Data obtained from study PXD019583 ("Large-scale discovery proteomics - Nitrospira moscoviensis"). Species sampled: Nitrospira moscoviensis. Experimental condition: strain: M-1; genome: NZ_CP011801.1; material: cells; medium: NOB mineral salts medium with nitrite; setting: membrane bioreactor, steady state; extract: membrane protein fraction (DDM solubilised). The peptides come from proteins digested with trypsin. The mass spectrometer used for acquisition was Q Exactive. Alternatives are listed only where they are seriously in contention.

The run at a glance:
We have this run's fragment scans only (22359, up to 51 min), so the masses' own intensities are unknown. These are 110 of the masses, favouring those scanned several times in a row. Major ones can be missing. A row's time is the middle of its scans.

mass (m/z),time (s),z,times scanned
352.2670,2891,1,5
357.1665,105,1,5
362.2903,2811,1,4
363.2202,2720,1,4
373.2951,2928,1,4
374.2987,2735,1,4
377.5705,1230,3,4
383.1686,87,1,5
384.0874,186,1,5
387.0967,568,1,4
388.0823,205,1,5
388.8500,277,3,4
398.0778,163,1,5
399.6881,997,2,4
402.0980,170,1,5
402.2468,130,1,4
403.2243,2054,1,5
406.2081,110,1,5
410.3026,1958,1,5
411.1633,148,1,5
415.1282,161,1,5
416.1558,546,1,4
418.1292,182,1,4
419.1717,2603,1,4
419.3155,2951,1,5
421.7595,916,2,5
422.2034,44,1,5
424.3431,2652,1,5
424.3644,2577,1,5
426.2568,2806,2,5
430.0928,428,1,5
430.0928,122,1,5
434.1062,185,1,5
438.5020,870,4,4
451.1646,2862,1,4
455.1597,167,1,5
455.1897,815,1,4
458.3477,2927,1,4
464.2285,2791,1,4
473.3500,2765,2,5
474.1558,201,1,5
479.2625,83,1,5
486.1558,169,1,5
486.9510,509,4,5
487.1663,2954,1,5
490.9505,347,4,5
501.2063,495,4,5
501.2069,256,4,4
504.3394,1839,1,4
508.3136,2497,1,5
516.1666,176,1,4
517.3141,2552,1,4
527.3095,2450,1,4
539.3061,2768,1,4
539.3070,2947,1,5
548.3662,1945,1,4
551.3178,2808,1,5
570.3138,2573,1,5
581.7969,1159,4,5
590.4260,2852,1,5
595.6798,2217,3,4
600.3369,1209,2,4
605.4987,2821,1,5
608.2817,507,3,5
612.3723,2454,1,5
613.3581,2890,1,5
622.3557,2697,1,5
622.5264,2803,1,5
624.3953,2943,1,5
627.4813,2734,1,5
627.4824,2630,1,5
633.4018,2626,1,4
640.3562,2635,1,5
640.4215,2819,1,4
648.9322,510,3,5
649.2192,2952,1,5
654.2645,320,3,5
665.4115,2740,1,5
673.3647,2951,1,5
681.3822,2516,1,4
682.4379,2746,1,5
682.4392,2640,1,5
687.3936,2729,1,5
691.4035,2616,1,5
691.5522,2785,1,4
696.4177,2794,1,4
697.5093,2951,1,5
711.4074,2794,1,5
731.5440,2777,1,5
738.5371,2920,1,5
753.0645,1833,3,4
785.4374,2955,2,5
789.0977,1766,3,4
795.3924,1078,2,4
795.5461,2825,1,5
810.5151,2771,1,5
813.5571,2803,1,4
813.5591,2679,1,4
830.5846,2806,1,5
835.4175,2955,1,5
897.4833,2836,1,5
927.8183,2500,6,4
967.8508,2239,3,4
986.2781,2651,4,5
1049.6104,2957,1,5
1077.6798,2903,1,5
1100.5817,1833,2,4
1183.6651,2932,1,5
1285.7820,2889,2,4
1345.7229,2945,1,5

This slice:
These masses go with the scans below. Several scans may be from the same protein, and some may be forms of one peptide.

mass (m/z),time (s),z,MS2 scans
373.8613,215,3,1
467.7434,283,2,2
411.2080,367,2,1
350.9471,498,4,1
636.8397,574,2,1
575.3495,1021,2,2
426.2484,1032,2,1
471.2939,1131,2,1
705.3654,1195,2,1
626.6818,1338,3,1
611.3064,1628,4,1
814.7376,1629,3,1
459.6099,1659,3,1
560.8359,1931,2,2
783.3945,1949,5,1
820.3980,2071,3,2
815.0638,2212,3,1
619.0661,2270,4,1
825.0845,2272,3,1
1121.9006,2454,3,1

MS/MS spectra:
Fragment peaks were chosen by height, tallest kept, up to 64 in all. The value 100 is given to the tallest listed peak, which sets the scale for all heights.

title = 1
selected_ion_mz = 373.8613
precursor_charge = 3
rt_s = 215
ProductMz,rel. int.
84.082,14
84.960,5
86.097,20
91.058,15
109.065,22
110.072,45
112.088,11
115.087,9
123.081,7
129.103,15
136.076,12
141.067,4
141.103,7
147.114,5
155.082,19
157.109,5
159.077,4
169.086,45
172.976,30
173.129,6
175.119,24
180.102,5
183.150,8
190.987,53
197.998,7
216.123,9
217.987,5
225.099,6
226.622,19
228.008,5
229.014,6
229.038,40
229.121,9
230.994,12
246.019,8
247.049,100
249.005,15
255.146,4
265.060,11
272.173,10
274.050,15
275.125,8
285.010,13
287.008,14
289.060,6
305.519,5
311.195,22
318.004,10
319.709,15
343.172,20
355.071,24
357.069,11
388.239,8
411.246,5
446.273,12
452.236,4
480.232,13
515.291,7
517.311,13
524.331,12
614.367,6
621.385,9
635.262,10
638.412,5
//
Peptide candidates:
1. SGHSHPAGLTR 90%
From: Lipoprotein (NITMOv2_2118, A0A0K2GC55)
Matched peaks:
86.097  imm. L/I
110.072  imm. H
112.088  imm. R-NH3
157.109  y1-H2O
175.119  y1
446.273  y4
517.311  y5
614.367  y6

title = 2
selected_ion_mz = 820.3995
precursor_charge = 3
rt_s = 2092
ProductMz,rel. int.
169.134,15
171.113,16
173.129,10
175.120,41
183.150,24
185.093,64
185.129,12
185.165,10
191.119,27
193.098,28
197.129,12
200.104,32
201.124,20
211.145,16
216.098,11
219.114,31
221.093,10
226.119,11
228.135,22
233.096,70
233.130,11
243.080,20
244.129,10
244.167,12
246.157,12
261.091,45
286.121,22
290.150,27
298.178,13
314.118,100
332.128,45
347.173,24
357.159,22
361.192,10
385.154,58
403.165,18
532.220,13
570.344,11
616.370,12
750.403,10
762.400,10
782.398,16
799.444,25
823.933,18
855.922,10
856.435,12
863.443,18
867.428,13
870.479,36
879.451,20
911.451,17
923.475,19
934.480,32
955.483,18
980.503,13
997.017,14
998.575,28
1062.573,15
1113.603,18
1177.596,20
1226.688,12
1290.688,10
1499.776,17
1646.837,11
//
Peptide candidates:
1. EMAAFAQFGSELDKATQM[Oxidation]QLAR 99%
From: ATP synthase subunit alpha (atpA, A0A0K2G725)
Matched peaks:
175.120  y1
185.129  int. LA
191.119  int. AF-CO
200.104  int. AQ
219.114  int. AF
233.096  a2
243.080  b2-H2O
244.129  int. DK
246.157  y2
261.091  b2
290.150  int. AAF
314.118  b3-H2O
332.128  b3
347.173  int. FAQ
385.154  b4-H2O
403.165  b4
532.220  b5-H2O
762.400  y6
782.398  y14++
799.444  y7-CH4SO
823.933  y15-CH4SO++
855.922  y15++
863.443  y7
870.479  y8-CH4SO
911.451  y16-NH3++
923.475  y17-CH4SO++
934.480  y8
955.483  y17++
998.575  y9-CH4SO
1062.573  y9
1113.603  y10-CH4SO
1177.596  y10
1226.688  y11-CH4SO
1290.688  y11
1499.776  y14-CH4SO

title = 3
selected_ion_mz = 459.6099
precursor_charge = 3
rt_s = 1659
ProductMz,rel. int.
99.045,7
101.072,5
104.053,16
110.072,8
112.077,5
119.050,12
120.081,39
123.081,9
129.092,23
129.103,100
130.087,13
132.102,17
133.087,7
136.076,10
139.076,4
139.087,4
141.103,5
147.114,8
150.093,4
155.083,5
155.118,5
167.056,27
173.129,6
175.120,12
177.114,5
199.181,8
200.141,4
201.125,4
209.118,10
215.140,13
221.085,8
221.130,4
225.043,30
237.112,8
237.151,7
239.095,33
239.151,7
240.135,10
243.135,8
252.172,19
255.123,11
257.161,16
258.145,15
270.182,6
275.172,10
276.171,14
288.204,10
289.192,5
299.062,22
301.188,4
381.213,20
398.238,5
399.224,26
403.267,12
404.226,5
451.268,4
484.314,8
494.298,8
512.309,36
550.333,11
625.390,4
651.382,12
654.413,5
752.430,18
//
Peptide candidates:
1. [Formyl]-LKEIITTFKQK 85%
2. another sequence or form 15%
From: ATP synthase subunit alpha (atpA, A0A0K2G725)
Matched peaks:
101.072  imm. Q
120.081  imm. F
129.103  y1-H2O
130.087  y1-NH3
147.114  y1
252.172  b2-H2O
257.161  y2-H2O
258.145  y2-NH3
270.182  b2
275.172  y2
381.213  b3-H2O
399.224  b3
403.267  y3
484.314  a4
494.298  b4-H2O
512.309  b4
550.333  y4
625.390  b5
651.382  y5
752.430  y6

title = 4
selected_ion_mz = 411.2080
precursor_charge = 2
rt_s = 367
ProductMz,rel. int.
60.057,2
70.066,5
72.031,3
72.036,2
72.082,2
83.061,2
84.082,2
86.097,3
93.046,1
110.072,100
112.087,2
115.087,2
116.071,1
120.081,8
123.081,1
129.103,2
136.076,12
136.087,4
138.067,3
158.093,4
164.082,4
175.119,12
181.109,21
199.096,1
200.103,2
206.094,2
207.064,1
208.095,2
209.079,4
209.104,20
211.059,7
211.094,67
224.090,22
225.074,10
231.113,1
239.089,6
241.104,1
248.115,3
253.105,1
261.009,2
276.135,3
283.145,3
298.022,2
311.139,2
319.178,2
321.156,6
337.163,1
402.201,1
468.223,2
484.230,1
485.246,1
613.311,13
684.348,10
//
Peptide candidates:
1. HAGAFYR 99%
From: Beta-lactamase (NITMOv2_1479, A0A0K2GAC8)
Matched peaks:
110.072  imm. H
112.087  imm. R-NH3
120.081  imm. F
136.076  imm. Y
158.093  y1-NH3
175.119  y1
181.109  a2
200.103  int. AGA
209.104  b2
248.115  b3-H2O
276.135  int. GAF
283.145  int. FY-CO
311.139  int. FY
321.156  y2-NH3
337.163  b4
402.201  prec-H2O++
468.223  y3-NH3
484.230  b5
613.311  y5
684.348  y6

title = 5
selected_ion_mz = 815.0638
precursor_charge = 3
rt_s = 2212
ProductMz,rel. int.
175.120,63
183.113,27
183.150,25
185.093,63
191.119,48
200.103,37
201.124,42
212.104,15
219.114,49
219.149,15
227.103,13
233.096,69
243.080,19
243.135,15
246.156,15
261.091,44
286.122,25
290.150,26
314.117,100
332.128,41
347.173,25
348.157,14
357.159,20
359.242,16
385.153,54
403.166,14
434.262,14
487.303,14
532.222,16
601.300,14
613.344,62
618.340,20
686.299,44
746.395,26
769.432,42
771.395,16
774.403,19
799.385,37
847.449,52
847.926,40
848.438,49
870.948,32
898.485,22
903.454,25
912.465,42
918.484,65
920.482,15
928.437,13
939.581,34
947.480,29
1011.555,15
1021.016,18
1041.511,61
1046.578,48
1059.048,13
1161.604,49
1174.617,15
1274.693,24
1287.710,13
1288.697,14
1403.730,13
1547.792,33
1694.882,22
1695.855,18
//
Compared with scan 2, this peptide measures about 16.01 Da lighter. Shared peaks include that scan's b2, b3, b4, y1 and y2. Moved by the same mass: scan 2's y6 to 746.395, y7 to 847.449, y8 to 918.484, y9 to 1046.578, y10 to 1161.604.
Peptide candidates:
1. EMAAFAQFGSELDKATQMQLAR 99%
From: ATP synthase subunit alpha (atpA, A0A0K2G725)
Matched peaks:
175.120  y1
191.119  int. AF-CO
200.103  int. AQ
219.114  int. AF
233.096  a2
243.080  b2-H2O
243.135  int. EL
246.156  y2
261.091  b2
290.150  int. AAF
314.117  b3-H2O
332.128  b3
347.173  int. FAQ
359.242  y3
385.153  b4-H2O
403.166  b4
487.303  y4
532.222  b5-H2O
618.340  y5
746.395  y6
774.403  y14++
847.449  y7
847.926  y15++
903.454  y16-NH3++
918.484  y8
947.480  y17++
1021.016  y18++
1046.578  y9
1161.604  y10
1274.693  y11
1403.730  y12
1547.792  y14

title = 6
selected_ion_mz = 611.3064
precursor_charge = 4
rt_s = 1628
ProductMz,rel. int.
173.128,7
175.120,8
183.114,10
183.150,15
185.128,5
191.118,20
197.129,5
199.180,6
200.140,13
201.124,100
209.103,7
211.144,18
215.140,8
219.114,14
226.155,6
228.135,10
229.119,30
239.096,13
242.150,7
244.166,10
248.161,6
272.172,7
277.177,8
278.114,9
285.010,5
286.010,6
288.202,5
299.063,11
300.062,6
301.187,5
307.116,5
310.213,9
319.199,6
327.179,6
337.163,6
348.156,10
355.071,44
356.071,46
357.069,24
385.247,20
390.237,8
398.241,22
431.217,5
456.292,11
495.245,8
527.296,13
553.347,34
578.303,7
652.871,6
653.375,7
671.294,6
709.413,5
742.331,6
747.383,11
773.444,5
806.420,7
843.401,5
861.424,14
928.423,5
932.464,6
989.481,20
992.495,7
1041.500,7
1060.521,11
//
Peptide candidates:
1. DLIQAHQWYNLAGANGYHAATK 99%
From: Beta-lactamase (NITMOv2_1479, A0A0K2GAC8)
Matched peaks:
201.124  a2
229.119  b2
242.150  int. LAG
248.161  y2
301.187  y3-H2O
319.199  y3
337.163  int. QAH
390.237  y4
431.217  y8++
495.245  y10++
527.296  y5
578.303  y12-H2O++
747.383  y7
806.420  b7
861.424  y8
932.464  y9
989.481  y10
992.495  b8
1060.521  y11

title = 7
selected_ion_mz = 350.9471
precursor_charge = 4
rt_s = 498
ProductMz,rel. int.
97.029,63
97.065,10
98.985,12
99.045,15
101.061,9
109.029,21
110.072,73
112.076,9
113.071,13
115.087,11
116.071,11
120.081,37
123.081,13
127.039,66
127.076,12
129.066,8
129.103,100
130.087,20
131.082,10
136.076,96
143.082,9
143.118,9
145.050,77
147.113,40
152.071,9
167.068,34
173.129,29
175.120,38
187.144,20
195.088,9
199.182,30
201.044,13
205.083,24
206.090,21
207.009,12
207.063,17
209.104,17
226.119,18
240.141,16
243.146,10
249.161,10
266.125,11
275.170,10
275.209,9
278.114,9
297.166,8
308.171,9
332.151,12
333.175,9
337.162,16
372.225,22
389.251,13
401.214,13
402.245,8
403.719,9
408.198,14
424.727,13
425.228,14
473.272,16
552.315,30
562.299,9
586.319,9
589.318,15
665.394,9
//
Peptide candidates:
1. AAHQVAGTLYNKK 99%
From: D-3-phosphoglycerate dehydrogenase (serA, A0A0K2GHQ9)
Matched peaks:
110.072  imm. H
115.087  a2
129.103  y1-H2O
130.087  y1-NH3
136.076  imm. Y
143.082  b2
147.113  y1
275.209  y2
337.162  int. AHQ
372.225  y3-NH3
389.251  y3
403.719  y7-NH3++
408.198  b4
425.228  b9++
552.315  y4
665.394  y5

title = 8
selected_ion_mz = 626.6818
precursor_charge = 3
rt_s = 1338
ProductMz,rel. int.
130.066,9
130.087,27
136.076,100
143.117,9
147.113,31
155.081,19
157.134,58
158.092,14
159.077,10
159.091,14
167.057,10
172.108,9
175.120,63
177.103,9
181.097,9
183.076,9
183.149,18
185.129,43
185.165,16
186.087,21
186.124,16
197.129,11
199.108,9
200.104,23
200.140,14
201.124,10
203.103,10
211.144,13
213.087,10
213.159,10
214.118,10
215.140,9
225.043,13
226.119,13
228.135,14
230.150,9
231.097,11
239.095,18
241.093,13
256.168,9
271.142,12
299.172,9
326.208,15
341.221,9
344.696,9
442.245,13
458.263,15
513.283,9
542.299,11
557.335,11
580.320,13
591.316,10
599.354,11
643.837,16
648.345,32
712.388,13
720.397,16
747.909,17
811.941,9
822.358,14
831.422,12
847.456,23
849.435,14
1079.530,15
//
Peptide candidates:
1. ALAQAKPDELVTFYRR 90%
From: Lipoprotein (NITMOv2_2118, A0A0K2GC55)
Matched peaks:
136.076  imm. Y
157.134  a2
158.092  y1-NH3
175.120  y1
185.129  b2
256.168  b3
271.142  int. AQA
542.299  y8++
648.345  y10++
712.388  y11++
747.909  y12++
811.941  y13++
847.456  y14++

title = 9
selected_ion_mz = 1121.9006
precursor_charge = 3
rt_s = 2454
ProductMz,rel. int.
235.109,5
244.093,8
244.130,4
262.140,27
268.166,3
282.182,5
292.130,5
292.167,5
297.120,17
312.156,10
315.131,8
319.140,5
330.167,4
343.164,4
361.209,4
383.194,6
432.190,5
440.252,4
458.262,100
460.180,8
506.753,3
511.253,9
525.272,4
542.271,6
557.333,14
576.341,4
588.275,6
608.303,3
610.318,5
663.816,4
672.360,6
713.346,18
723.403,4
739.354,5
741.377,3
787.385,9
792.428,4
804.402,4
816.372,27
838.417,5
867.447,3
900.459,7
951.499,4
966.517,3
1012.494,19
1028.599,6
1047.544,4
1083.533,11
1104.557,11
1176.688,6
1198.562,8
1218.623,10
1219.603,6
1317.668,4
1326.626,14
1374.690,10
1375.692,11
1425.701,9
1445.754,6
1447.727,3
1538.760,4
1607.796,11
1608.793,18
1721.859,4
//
Peptide candidates:
1. QGQYKPMPVADQVLSIYAGVNGFLDDVPVDK 99%
From: ATP synthase subunit alpha (atpA, A0A0K2G725)
Matched peaks:
235.109  int. YA
244.093  int. DQ
244.130  y2-H2O
262.140  y2
268.166  int. PVA
292.130  int. QY
292.167  int. YK
297.120  b3-NH3
312.156  int. DVP
315.131  int. ADQ
319.140  int. NGF
343.164  b6-NH3++
361.209  y3
383.194  int. PVAD
440.252  y4-H2O
458.262  y4
460.180  b4-NH3
506.753  b9-NH3++
511.253  int. PVADQ
542.271  b10-NH3++
557.333  y5
588.275  b5-NH3
608.303  b11++
610.318  int. PVADQV
663.816  b12-NH3++
672.360  y6
713.346  b13-NH3++
787.385  y7
816.372  b7-NH3
900.459  y8
1012.494  b9-NH3
1047.544  y9
1083.533  b10-NH3
1104.557  y10
1198.562  b11-NH3
1218.623  y11
1317.668  y12
1326.626  b12-NH3
1374.690  y13
1375.692  y13 isotope
1425.701  b13-NH3
1445.754  y14
1538.760  b14-NH3
1608.793  y15
1721.859  y16

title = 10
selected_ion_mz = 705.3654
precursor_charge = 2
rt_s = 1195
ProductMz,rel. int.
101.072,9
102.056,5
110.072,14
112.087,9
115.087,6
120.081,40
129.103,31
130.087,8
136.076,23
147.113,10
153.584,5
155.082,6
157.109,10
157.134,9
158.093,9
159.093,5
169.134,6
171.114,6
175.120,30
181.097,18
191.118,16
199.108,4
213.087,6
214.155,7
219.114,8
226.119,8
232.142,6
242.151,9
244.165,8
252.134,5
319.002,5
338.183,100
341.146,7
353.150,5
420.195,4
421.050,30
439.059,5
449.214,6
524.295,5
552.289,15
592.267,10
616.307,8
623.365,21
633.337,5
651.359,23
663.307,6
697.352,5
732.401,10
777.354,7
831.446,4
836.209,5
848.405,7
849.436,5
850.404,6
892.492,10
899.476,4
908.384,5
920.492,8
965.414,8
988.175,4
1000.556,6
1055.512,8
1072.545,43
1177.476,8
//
Peptide candidates:
1. RYELAVPQDYR 99%
From: Beta-lactamase (NITMOv2_1479, A0A0K2GAC8)
Matched peaks:
101.072  imm. Q
102.056  imm. E
112.087  imm. R-NH3
136.076  imm. Y
157.109  y1-H2O
158.093  y1-NH3
175.120  y1
338.183  y2
341.146  int. PQD
449.214  b3
616.307  b5-NH3
633.337  b5
732.401  b6
1055.512  b9-NH3
1072.545  b9

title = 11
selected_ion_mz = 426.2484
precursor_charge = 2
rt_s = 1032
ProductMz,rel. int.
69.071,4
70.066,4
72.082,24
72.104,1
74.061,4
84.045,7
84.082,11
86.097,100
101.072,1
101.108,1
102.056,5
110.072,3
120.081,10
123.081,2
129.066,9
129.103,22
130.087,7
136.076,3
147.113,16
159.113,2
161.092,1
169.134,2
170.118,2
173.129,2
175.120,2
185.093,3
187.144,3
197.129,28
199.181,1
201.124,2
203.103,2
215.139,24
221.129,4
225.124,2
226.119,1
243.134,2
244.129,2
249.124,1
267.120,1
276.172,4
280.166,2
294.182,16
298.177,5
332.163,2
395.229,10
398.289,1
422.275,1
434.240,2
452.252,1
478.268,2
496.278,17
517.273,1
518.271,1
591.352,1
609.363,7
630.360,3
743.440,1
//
Peptide candidates:
1. EIITTFK 99%
From: ATP synthase subunit alpha (atpA, A0A0K2G725)
Matched peaks:
74.061  imm. T
84.045  imm. E-H2O
84.082  imm. K-NH3
86.097  imm. L/I
101.108  imm. K
102.056  a1
120.081  imm. F
129.103  y1-H2O
130.087  y1-NH3
147.113  y1
185.093  int. TT-H2O
203.103  int. TT
215.139  a2
221.129  int. TF-CO
225.124  b2-H2O
243.134  b2
249.124  int. TF
276.172  y2-H2O
294.182  y2
395.229  y3
478.268  y4-H2O
496.278  y4
591.352  y5-H2O
609.363  y5

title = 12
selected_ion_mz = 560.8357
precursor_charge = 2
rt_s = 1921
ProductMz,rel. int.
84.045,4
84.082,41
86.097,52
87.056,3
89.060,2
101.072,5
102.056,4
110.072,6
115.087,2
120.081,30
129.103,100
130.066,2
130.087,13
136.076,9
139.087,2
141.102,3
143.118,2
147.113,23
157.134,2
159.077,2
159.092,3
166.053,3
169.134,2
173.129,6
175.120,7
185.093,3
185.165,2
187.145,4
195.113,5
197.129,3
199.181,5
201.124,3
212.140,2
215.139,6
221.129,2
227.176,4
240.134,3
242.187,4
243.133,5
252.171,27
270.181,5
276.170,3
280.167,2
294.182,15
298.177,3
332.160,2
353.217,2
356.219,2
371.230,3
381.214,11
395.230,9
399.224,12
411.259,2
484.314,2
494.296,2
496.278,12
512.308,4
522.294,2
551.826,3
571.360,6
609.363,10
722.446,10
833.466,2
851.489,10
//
Relative to scan 3, the neutral mass is about 256.15 Da lighter. The peaks in common include that scan's b2, b3, b4 and y1. Moved by the same mass: that scan's y4 to 294.182 (y2 here), y5 to 395.230 (y3 here), y6 to 496.278 (y4 here).
Peptide candidates:
1. [Formyl]-LKEIITTFK 90%
From: ATP synthase subunit alpha (atpA, A0A0K2G725)
Matched peaks:
84.045  imm. E-H2O
84.082  imm. K-NH3
86.097  imm. L/I
102.056  imm. E
120.081  imm. F
129.103  y1-H2O
130.087  y1-NH3
147.113  y1
187.145  int. IT-CO
197.129  int. IT-H2O
199.181  int. II-CO
215.139  int. IT
227.176  int. II
242.187  a2
243.133  int. EI
252.171  b2-H2O
270.181  b2
276.170  y2-H2O
294.182  y2
353.217  y6-NH3++
356.219  int. EII
371.230  a3
381.214  b3-H2O
395.230  y3
399.224  b3
484.314  a4
494.296  b4-H2O
496.278  y4
512.308  b4
551.826  prec-H2O++
609.363  y5
722.446  y6
851.489  y7

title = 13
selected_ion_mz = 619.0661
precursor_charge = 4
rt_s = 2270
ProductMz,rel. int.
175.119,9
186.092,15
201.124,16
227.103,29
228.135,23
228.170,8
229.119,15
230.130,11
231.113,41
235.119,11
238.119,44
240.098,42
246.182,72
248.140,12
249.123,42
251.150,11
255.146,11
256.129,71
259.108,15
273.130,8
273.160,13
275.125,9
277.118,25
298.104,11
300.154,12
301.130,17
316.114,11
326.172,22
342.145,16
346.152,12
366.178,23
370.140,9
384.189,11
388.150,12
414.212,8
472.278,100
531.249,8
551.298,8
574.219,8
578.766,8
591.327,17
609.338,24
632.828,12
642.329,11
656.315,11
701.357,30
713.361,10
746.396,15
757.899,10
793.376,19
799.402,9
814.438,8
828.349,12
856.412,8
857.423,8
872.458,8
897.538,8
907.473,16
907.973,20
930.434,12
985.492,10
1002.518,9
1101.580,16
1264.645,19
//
Peptide candidates:
1. [Formyl]-VQQFEADLLHYVQQHHPEVK 80%
2. another sequence or form 20%
From: ATP synthase subunit alpha (atpA, A0A0K2G725), if the peptide is right
Matched peaks:
201.124  int. DL-CO
227.103  int. PE
228.135  a2
228.170  y2-H2O
229.119  int. DL
235.119  int. HP
238.119  b2-H2O
246.182  y2
249.123  int. FE-CO
251.150  int. LH
256.129  b2
259.108  int. FE-H2O
275.125  int. HH
277.118  int. FE
298.104  int. EAD-H2O
300.154  int. ADL
301.130  int. HY
316.114  int. EAD
326.172  int. PEV
366.178  b3-H2O
384.189  b3
414.212  int. LHY
472.278  y4
551.298  y9++
591.327  y5-H2O
609.338  y5
632.828  y10++
701.357  y11++
746.396  y6
757.899  y12++
814.438  y13++
828.349  b7-H2O
857.423  y7-NH3
907.473  y15++
907.973  y15++ isotope
985.492  y8-NH3
1002.518  y8
1101.580  y9
1264.645  y10

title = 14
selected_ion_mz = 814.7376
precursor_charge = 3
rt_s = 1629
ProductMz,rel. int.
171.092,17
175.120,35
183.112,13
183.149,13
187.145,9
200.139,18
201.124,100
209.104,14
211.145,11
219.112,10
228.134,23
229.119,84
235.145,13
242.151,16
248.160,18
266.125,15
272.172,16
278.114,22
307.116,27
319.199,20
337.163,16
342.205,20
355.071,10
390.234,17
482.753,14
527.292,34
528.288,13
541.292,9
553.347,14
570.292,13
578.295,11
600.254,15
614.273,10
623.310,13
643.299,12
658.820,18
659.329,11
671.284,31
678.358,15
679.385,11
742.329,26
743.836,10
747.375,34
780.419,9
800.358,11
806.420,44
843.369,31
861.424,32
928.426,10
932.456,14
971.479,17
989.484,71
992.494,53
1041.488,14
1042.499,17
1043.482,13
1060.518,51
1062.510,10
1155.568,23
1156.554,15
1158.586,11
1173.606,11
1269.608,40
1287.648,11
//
Same neutral mass as scan 6, at another charge and at about the same time. Shared peaks include scan 6's y3, y4, y5, y7, y8, y9, y10 and y11.
Peptide candidates:
1. DLIQAHQWYNLAGANGYHAATK 99%
From: Beta-lactamase (NITMOv2_1479, A0A0K2GAC8)
Matched peaks:
200.139  int. NL-CO
201.124  a2
209.104  int. AH
228.134  int. NL
229.119  b2
242.151  int. IQ
248.160  y2
266.125  int. HQ
278.114  int. YN
319.199  y3
337.163  y6-NH3++
342.205  b3
390.234  y4
527.292  y5
541.292  b5
578.295  y12-H2O++
678.358  b6
747.375  y7
806.420  b7
861.424  y8
932.456  y9
971.479  y10-H2O
989.484  y10
992.494  b8
1042.499  y11-H2O
1043.482  y11-NH3
1060.518  y11
1062.510  b19++
1155.568  b9
1173.606  y12
1269.608  b10
1287.648  y13

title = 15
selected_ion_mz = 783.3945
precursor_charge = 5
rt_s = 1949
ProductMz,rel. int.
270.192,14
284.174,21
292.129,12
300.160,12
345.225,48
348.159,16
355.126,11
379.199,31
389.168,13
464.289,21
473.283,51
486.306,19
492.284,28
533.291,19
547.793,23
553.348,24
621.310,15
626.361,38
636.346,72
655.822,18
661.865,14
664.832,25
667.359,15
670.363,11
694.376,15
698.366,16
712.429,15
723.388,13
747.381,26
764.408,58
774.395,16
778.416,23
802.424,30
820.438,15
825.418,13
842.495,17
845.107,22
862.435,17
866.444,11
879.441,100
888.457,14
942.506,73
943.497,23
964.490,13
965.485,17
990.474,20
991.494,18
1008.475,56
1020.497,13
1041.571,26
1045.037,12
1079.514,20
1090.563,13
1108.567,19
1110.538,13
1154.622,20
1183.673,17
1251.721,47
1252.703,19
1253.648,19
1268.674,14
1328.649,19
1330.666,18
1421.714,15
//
Peptide candidates:
1. LRPYVNVHDM[Oxidation]SPPIDELRALAEQGNAEDQYQLGR selected as M+2 85%
2. another sequence or form 15%
From: Beta-lactamase (NITMOv2_1479, A0A0K2GAC8)
Matched peaks:
270.192  b2
292.129  int. QY
345.225  y3
473.283  y4
547.793  b9++
621.310  b10++
636.346  y5
655.822  b11-H2O++
664.832  b11++
747.381  y6-NH3
764.408  y6
778.416  b20+++
842.495  b7
845.107  b22+++
879.441  y7
990.474  y8-H2O
1008.475  y8
1079.514  y9
1328.649  b11

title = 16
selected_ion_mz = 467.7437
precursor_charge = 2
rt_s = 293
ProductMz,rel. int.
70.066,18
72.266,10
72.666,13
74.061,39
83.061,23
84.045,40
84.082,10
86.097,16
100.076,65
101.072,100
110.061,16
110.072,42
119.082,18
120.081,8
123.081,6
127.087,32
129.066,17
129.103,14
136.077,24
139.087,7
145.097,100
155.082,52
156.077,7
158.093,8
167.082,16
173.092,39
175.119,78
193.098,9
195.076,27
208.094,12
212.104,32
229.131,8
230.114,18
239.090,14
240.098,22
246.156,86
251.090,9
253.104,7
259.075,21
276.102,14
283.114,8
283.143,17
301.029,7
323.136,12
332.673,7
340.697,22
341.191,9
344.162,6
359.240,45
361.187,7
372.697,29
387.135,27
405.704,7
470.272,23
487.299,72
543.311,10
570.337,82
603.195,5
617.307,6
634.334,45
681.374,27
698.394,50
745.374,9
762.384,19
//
Relative to scan 5, the neutral mass is about 1508.70 Da lighter. Shared peaks include scan 5's y1, y2, y3 and y4.
Peptide candidates:
1. ATQM[Oxidation]QLAR 99%
From: ATP synthase subunit alpha (atpA, A0A0K2G725)
Matched peaks:
74.061  imm. T
84.045  imm. Q-NH3
86.097  imm. L/I
101.072  imm. Q
145.097  a2
155.082  b2-H2O
158.093  y1-NH3
173.092  b2
175.119  y1
229.131  y2-NH3
246.156  y2
283.143  b3-H2O
359.240  y3
470.272  y4-NH3
487.299  y4
570.337  y5-CH4SO
617.307  y5-NH3
634.334  y5
698.394  y6-CH4SO

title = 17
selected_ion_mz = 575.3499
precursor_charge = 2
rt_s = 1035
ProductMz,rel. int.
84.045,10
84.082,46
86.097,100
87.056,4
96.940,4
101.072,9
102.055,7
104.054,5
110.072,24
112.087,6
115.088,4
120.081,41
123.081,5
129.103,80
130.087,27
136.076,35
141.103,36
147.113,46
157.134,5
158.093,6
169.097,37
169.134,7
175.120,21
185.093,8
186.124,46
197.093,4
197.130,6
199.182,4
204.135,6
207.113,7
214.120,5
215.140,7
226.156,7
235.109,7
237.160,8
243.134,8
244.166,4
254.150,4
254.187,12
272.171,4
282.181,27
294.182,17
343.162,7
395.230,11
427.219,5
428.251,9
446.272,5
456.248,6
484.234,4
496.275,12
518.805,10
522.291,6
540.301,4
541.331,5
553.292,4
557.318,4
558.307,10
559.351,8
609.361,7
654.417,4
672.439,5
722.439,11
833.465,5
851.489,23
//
Relative to scan 12, this peptide measures about 29.03 Da heavier. Shared peaks include scan 12's y1, y2, y3, y4, y5, y6 and y7. Moved by the same mass: scan 12's b3 to 428.251, b4 to 541.331.
Peptide candidates:
1. LK[Carbamidomethyl]EIITTFK 70%
2. [Carbamidomethyl]-LKEIITTFK 5%
3. another sequence or form 25%
Same sequence; the site is what is uncertain.
From: ATP synthase subunit alpha (atpA, A0A0K2G725), if the peptide is right
Matched peaks for the leading candidate:
84.045  imm. E-H2O
84.082  imm. K-NH3
86.097  imm. L/I
102.055  imm. E
120.081  imm. F
129.103  y1-H2O
130.087  y1-NH3
147.113  y1
282.181  b2-NH3
294.182  y2
395.230  y3
428.251  b3
496.275  y4
518.805  y8++
541.331  b4
609.361  y5
654.417  b5
722.439  y6
851.489  y7

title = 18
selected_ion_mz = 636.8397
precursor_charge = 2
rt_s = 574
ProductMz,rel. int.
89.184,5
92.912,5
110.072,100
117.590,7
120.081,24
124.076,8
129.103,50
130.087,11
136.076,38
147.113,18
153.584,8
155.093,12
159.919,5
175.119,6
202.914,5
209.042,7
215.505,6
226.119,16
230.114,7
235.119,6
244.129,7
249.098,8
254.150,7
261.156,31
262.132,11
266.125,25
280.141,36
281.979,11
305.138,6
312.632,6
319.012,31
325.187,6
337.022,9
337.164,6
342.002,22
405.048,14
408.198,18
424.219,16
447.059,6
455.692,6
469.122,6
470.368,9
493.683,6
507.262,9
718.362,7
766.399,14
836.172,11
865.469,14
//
Against scan 7, this peptide measures about 128.09 Da lighter. Recurring here: that scan's b4 and y1. Shifted by that mass: that scan's y3 to 261.156 (y2 here), y4 to 424.219 (y3 here).
Peptide candidates:
1. AAHQVAGTLYNK 99%
From: D-3-phosphoglycerate dehydrogenase (serA, A0A0K2GHQ9)
Matched peaks:
110.072  imm. H
129.103  y1-H2O
130.087  y1-NH3
136.076  imm. Y
147.113  y1
230.114  int. AGT
244.129  y2-NH3
261.156  y2
262.132  b3-H2O
266.125  int. HQ
280.141  b3
337.164  int. AHQ
408.198  b4
424.219  y3
507.262  b5
718.362  b8-H2O
766.399  y7
865.469  y8

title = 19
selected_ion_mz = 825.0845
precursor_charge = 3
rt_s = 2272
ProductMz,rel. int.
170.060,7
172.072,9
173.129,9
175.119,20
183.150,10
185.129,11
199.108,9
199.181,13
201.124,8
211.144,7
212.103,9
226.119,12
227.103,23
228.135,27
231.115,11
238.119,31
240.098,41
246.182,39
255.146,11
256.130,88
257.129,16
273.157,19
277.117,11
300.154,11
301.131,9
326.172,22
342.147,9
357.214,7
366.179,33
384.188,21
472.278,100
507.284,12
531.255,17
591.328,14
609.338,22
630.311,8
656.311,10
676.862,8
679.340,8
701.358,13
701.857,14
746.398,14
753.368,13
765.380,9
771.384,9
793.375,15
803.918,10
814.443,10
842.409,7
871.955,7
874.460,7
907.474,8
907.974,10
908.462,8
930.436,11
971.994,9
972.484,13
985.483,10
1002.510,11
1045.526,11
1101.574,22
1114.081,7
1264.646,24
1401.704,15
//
Peptide candidates:
1. [Formyl]-VQQFEADLLHYVQQHHPEVK 85%
2. another sequence or form 15%
From: ATP synthase subunit alpha (atpA, A0A0K2G725)
Matched peaks:
199.108  int. PE-CO
227.103  int. PE
228.135  a2
238.119  b2-H2O
246.182  y2
256.130  b2
277.117  int. FE
300.154  int. ADL
301.131  int. HY
326.172  int. PEV
357.214  y3-H2O
366.179  b3-H2O
384.188  b3
472.278  y4
531.255  b4
591.328  y5-H2O
609.338  y5
701.358  y11++
701.857  y11++ isotope
746.398  y6
814.443  y13++
871.955  y14++
874.460  y7
907.474  y15++
907.974  y15++ isotope
971.994  y16++
985.483  y8-NH3
1002.510  y8
1045.526  y17++
1101.574  y9
1264.646  y10
1401.704  y11

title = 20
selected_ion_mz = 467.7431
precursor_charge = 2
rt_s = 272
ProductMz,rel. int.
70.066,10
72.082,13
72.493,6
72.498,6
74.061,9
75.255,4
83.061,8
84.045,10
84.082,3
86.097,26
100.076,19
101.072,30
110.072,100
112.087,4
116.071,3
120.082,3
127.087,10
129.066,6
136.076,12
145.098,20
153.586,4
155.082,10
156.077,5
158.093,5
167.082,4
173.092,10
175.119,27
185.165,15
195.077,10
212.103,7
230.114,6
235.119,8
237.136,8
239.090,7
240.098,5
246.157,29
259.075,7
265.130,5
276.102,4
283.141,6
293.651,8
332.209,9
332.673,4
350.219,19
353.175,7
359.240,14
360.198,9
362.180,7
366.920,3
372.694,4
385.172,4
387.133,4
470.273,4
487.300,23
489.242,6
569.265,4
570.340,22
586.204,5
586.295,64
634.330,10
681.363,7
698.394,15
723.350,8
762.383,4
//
The same precursor as scan 16 and at about the same time. Shared peaks include that scan's b2, y1, y2, y3, y4 and y5.
Peptide candidates:
1. ATQM[Oxidation]QLAR 99%
From: ATP synthase subunit alpha (atpA, A0A0K2G725)
Matched peaks:
74.061  imm. T
84.045  imm. Q-NH3
86.097  imm. L/I
101.072  imm. Q
112.087  imm. R-NH3
145.098  a2
155.082  b2-H2O
158.093  y1-NH3
173.092  b2
175.119  y1
246.157  y2
283.141  b3-H2O
359.240  y3
470.273  y4-NH3
487.300  y4
570.340  y5-CH4SO
634.330  y5
698.394  y6-CH4SO

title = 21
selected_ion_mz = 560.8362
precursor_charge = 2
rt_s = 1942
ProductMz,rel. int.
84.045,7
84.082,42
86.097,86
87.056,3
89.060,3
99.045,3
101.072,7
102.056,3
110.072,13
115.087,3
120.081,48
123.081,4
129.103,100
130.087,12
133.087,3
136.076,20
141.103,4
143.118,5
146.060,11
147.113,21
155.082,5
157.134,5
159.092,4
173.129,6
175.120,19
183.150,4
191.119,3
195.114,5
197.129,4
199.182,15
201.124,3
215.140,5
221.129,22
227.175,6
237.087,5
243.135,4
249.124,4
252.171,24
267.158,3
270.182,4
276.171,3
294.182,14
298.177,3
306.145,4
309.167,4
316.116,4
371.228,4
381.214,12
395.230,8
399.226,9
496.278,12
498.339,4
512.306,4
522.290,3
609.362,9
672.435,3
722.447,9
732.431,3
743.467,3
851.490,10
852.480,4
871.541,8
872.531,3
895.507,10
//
Same precursor as scan 12 and at about the same time. Recurring here: that scan's b4, y1, y2, y3, y4, y5, y6 and y7.
Peptide candidates:
1. [Formyl]-LKEIITTFK 90%
From: ATP synthase subunit alpha (atpA, A0A0K2G725)
Matched peaks:
84.045  imm. E-H2O
84.082  imm. K-NH3
86.097  imm. L/I
102.056  imm. E
120.081  imm. F
129.103  y1-H2O
130.087  y1-NH3
147.113  y1
197.129  int. IT-H2O
199.182  int. II-CO
215.140  int. IT
221.129  int. TF-CO
227.175  int. II
243.135  int. EI
249.124  int. TF
252.171  b2-H2O
270.182  b2
276.171  y2-H2O
294.182  y2
371.228  a3
381.214  b3-H2O
395.230  y3
399.226  b3
496.278  y4
512.306  b4
609.362  y5
722.447  y6
851.490  y7

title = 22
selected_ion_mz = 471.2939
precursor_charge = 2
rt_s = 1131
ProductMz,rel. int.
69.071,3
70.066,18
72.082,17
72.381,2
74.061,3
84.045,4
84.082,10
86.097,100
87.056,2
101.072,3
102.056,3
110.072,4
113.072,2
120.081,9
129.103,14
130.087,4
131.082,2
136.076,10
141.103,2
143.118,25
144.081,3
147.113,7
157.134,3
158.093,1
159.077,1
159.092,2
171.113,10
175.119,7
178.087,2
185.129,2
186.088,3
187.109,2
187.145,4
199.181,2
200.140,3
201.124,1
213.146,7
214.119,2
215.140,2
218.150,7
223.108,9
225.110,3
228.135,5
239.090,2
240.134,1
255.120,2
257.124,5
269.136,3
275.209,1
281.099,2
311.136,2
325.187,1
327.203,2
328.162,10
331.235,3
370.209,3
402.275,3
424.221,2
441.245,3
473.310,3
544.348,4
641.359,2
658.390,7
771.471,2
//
Peptide candidates:
1. GLINAAAIAK 99%
From: D-3-phosphoglycerate dehydrogenase (serA, A0A0K2GHQ9)
Matched peaks:
84.082  imm. K-NH3
86.097  imm. L/I
87.056  imm. N
129.103  y1-H2O
130.087  y1-NH3
143.118  a2
147.113  y1
157.134  int. AI-CO
158.093  int. NA-CO
171.113  b2
185.129  int. AI
186.088  int. NA
200.140  y2-H2O
201.124  y2-NH3
214.119  int. AAA
218.150  y2
228.135  int. IN
257.124  int. NAA
327.203  int. AAAI
328.162  int. NAAA
331.235  y3
370.209  int. INAA
402.275  y4
473.310  y5
544.348  y6
641.359  y7-NH3
658.390  y7
771.471  y8

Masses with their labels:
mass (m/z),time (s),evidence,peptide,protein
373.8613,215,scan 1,SGHSHPAGLTR,Lipoprotein (A0A0K2GC55)
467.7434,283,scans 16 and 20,ATQM[Oxidation]QLAR,atpA
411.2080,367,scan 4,HAGAFYR,Beta-lactamase (A0A0K2GAC8)
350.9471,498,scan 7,AAHQVAGTLYNKK,serA
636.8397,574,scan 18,AAHQVAGTLYNK,serA
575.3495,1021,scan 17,LK[Carbamidomethyl]EIITTFK (uncertain),"atpA, if the peptide is right"
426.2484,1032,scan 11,EIITTFK,atpA
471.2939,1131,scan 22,GLINAAAIAK,serA
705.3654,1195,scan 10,RYELAVPQDYR,Beta-lactamase (A0A0K2GAC8)
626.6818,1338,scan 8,ALAQAKPDELVTFYRR,Lipoprotein (A0A0K2GC55)
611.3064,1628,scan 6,DLIQAHQWYNLAGANGYHAATK,Beta-lactamase (A0A0K2GAC8)
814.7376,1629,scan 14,DLIQAHQWYNLAGANGYHAATK,Beta-lactamase (A0A0K2GAC8)
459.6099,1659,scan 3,[Formyl]-LKEIITTFKQK,atpA
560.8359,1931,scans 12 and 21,[Formyl]-LKEIITTFK,atpA
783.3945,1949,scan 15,LRPYVNVHDM[Oxidation]SPPIDELRALAEQGNAEDQYQLGR selected as M+2,Beta-lactamase (A0A0K2GAC8)
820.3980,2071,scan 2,EMAAFAQFGSELDKATQM[Oxidation]QLAR,atpA
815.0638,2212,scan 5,EMAAFAQFGSELDKATQMQLAR,atpA
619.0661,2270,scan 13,[Formyl]-VQQFEADLLHYVQQHHPEVK (uncertain),"atpA, if the peptide is right"
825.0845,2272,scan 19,[Formyl]-VQQFEADLLHYVQQHHPEVK,atpA
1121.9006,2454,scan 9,QGQYKPMPVADQVLSIYAGVNGFLDDVPVDK,atpA

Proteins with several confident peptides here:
- Scans 1 and 8: 2 peptides of Lipoprotein (NITMOv2_2118, A0A0K2GC55). These scans cover residues 51-61 and 109-124 of its 228 residues.
- Scans 2, 3, 5, 9, 11, 12, 16, 19, 20 and 21: 7 peptides of ATP synthase subunit alpha (atpA, A0A0K2G725). These scans cover residues 391-412, 422-472 and 489-499 of its 505 residues. Scans 13 and 17 may belong here too.
- Scans 4, 6, 10, 14 and 15: 4 peptides of Beta-lactamase (NITMOv2_1479, A0A0K2GAC8). These scans cover residues 25-69, 83-89 and 139-160 of its 196 residues.
- Scans 7, 18 and 22: 3 peptides of D-3-phosphoglycerate dehydrogenase (serA, A0A0K2GHQ9). These scans cover residues 213-222 and 426-438 of its 531 residues.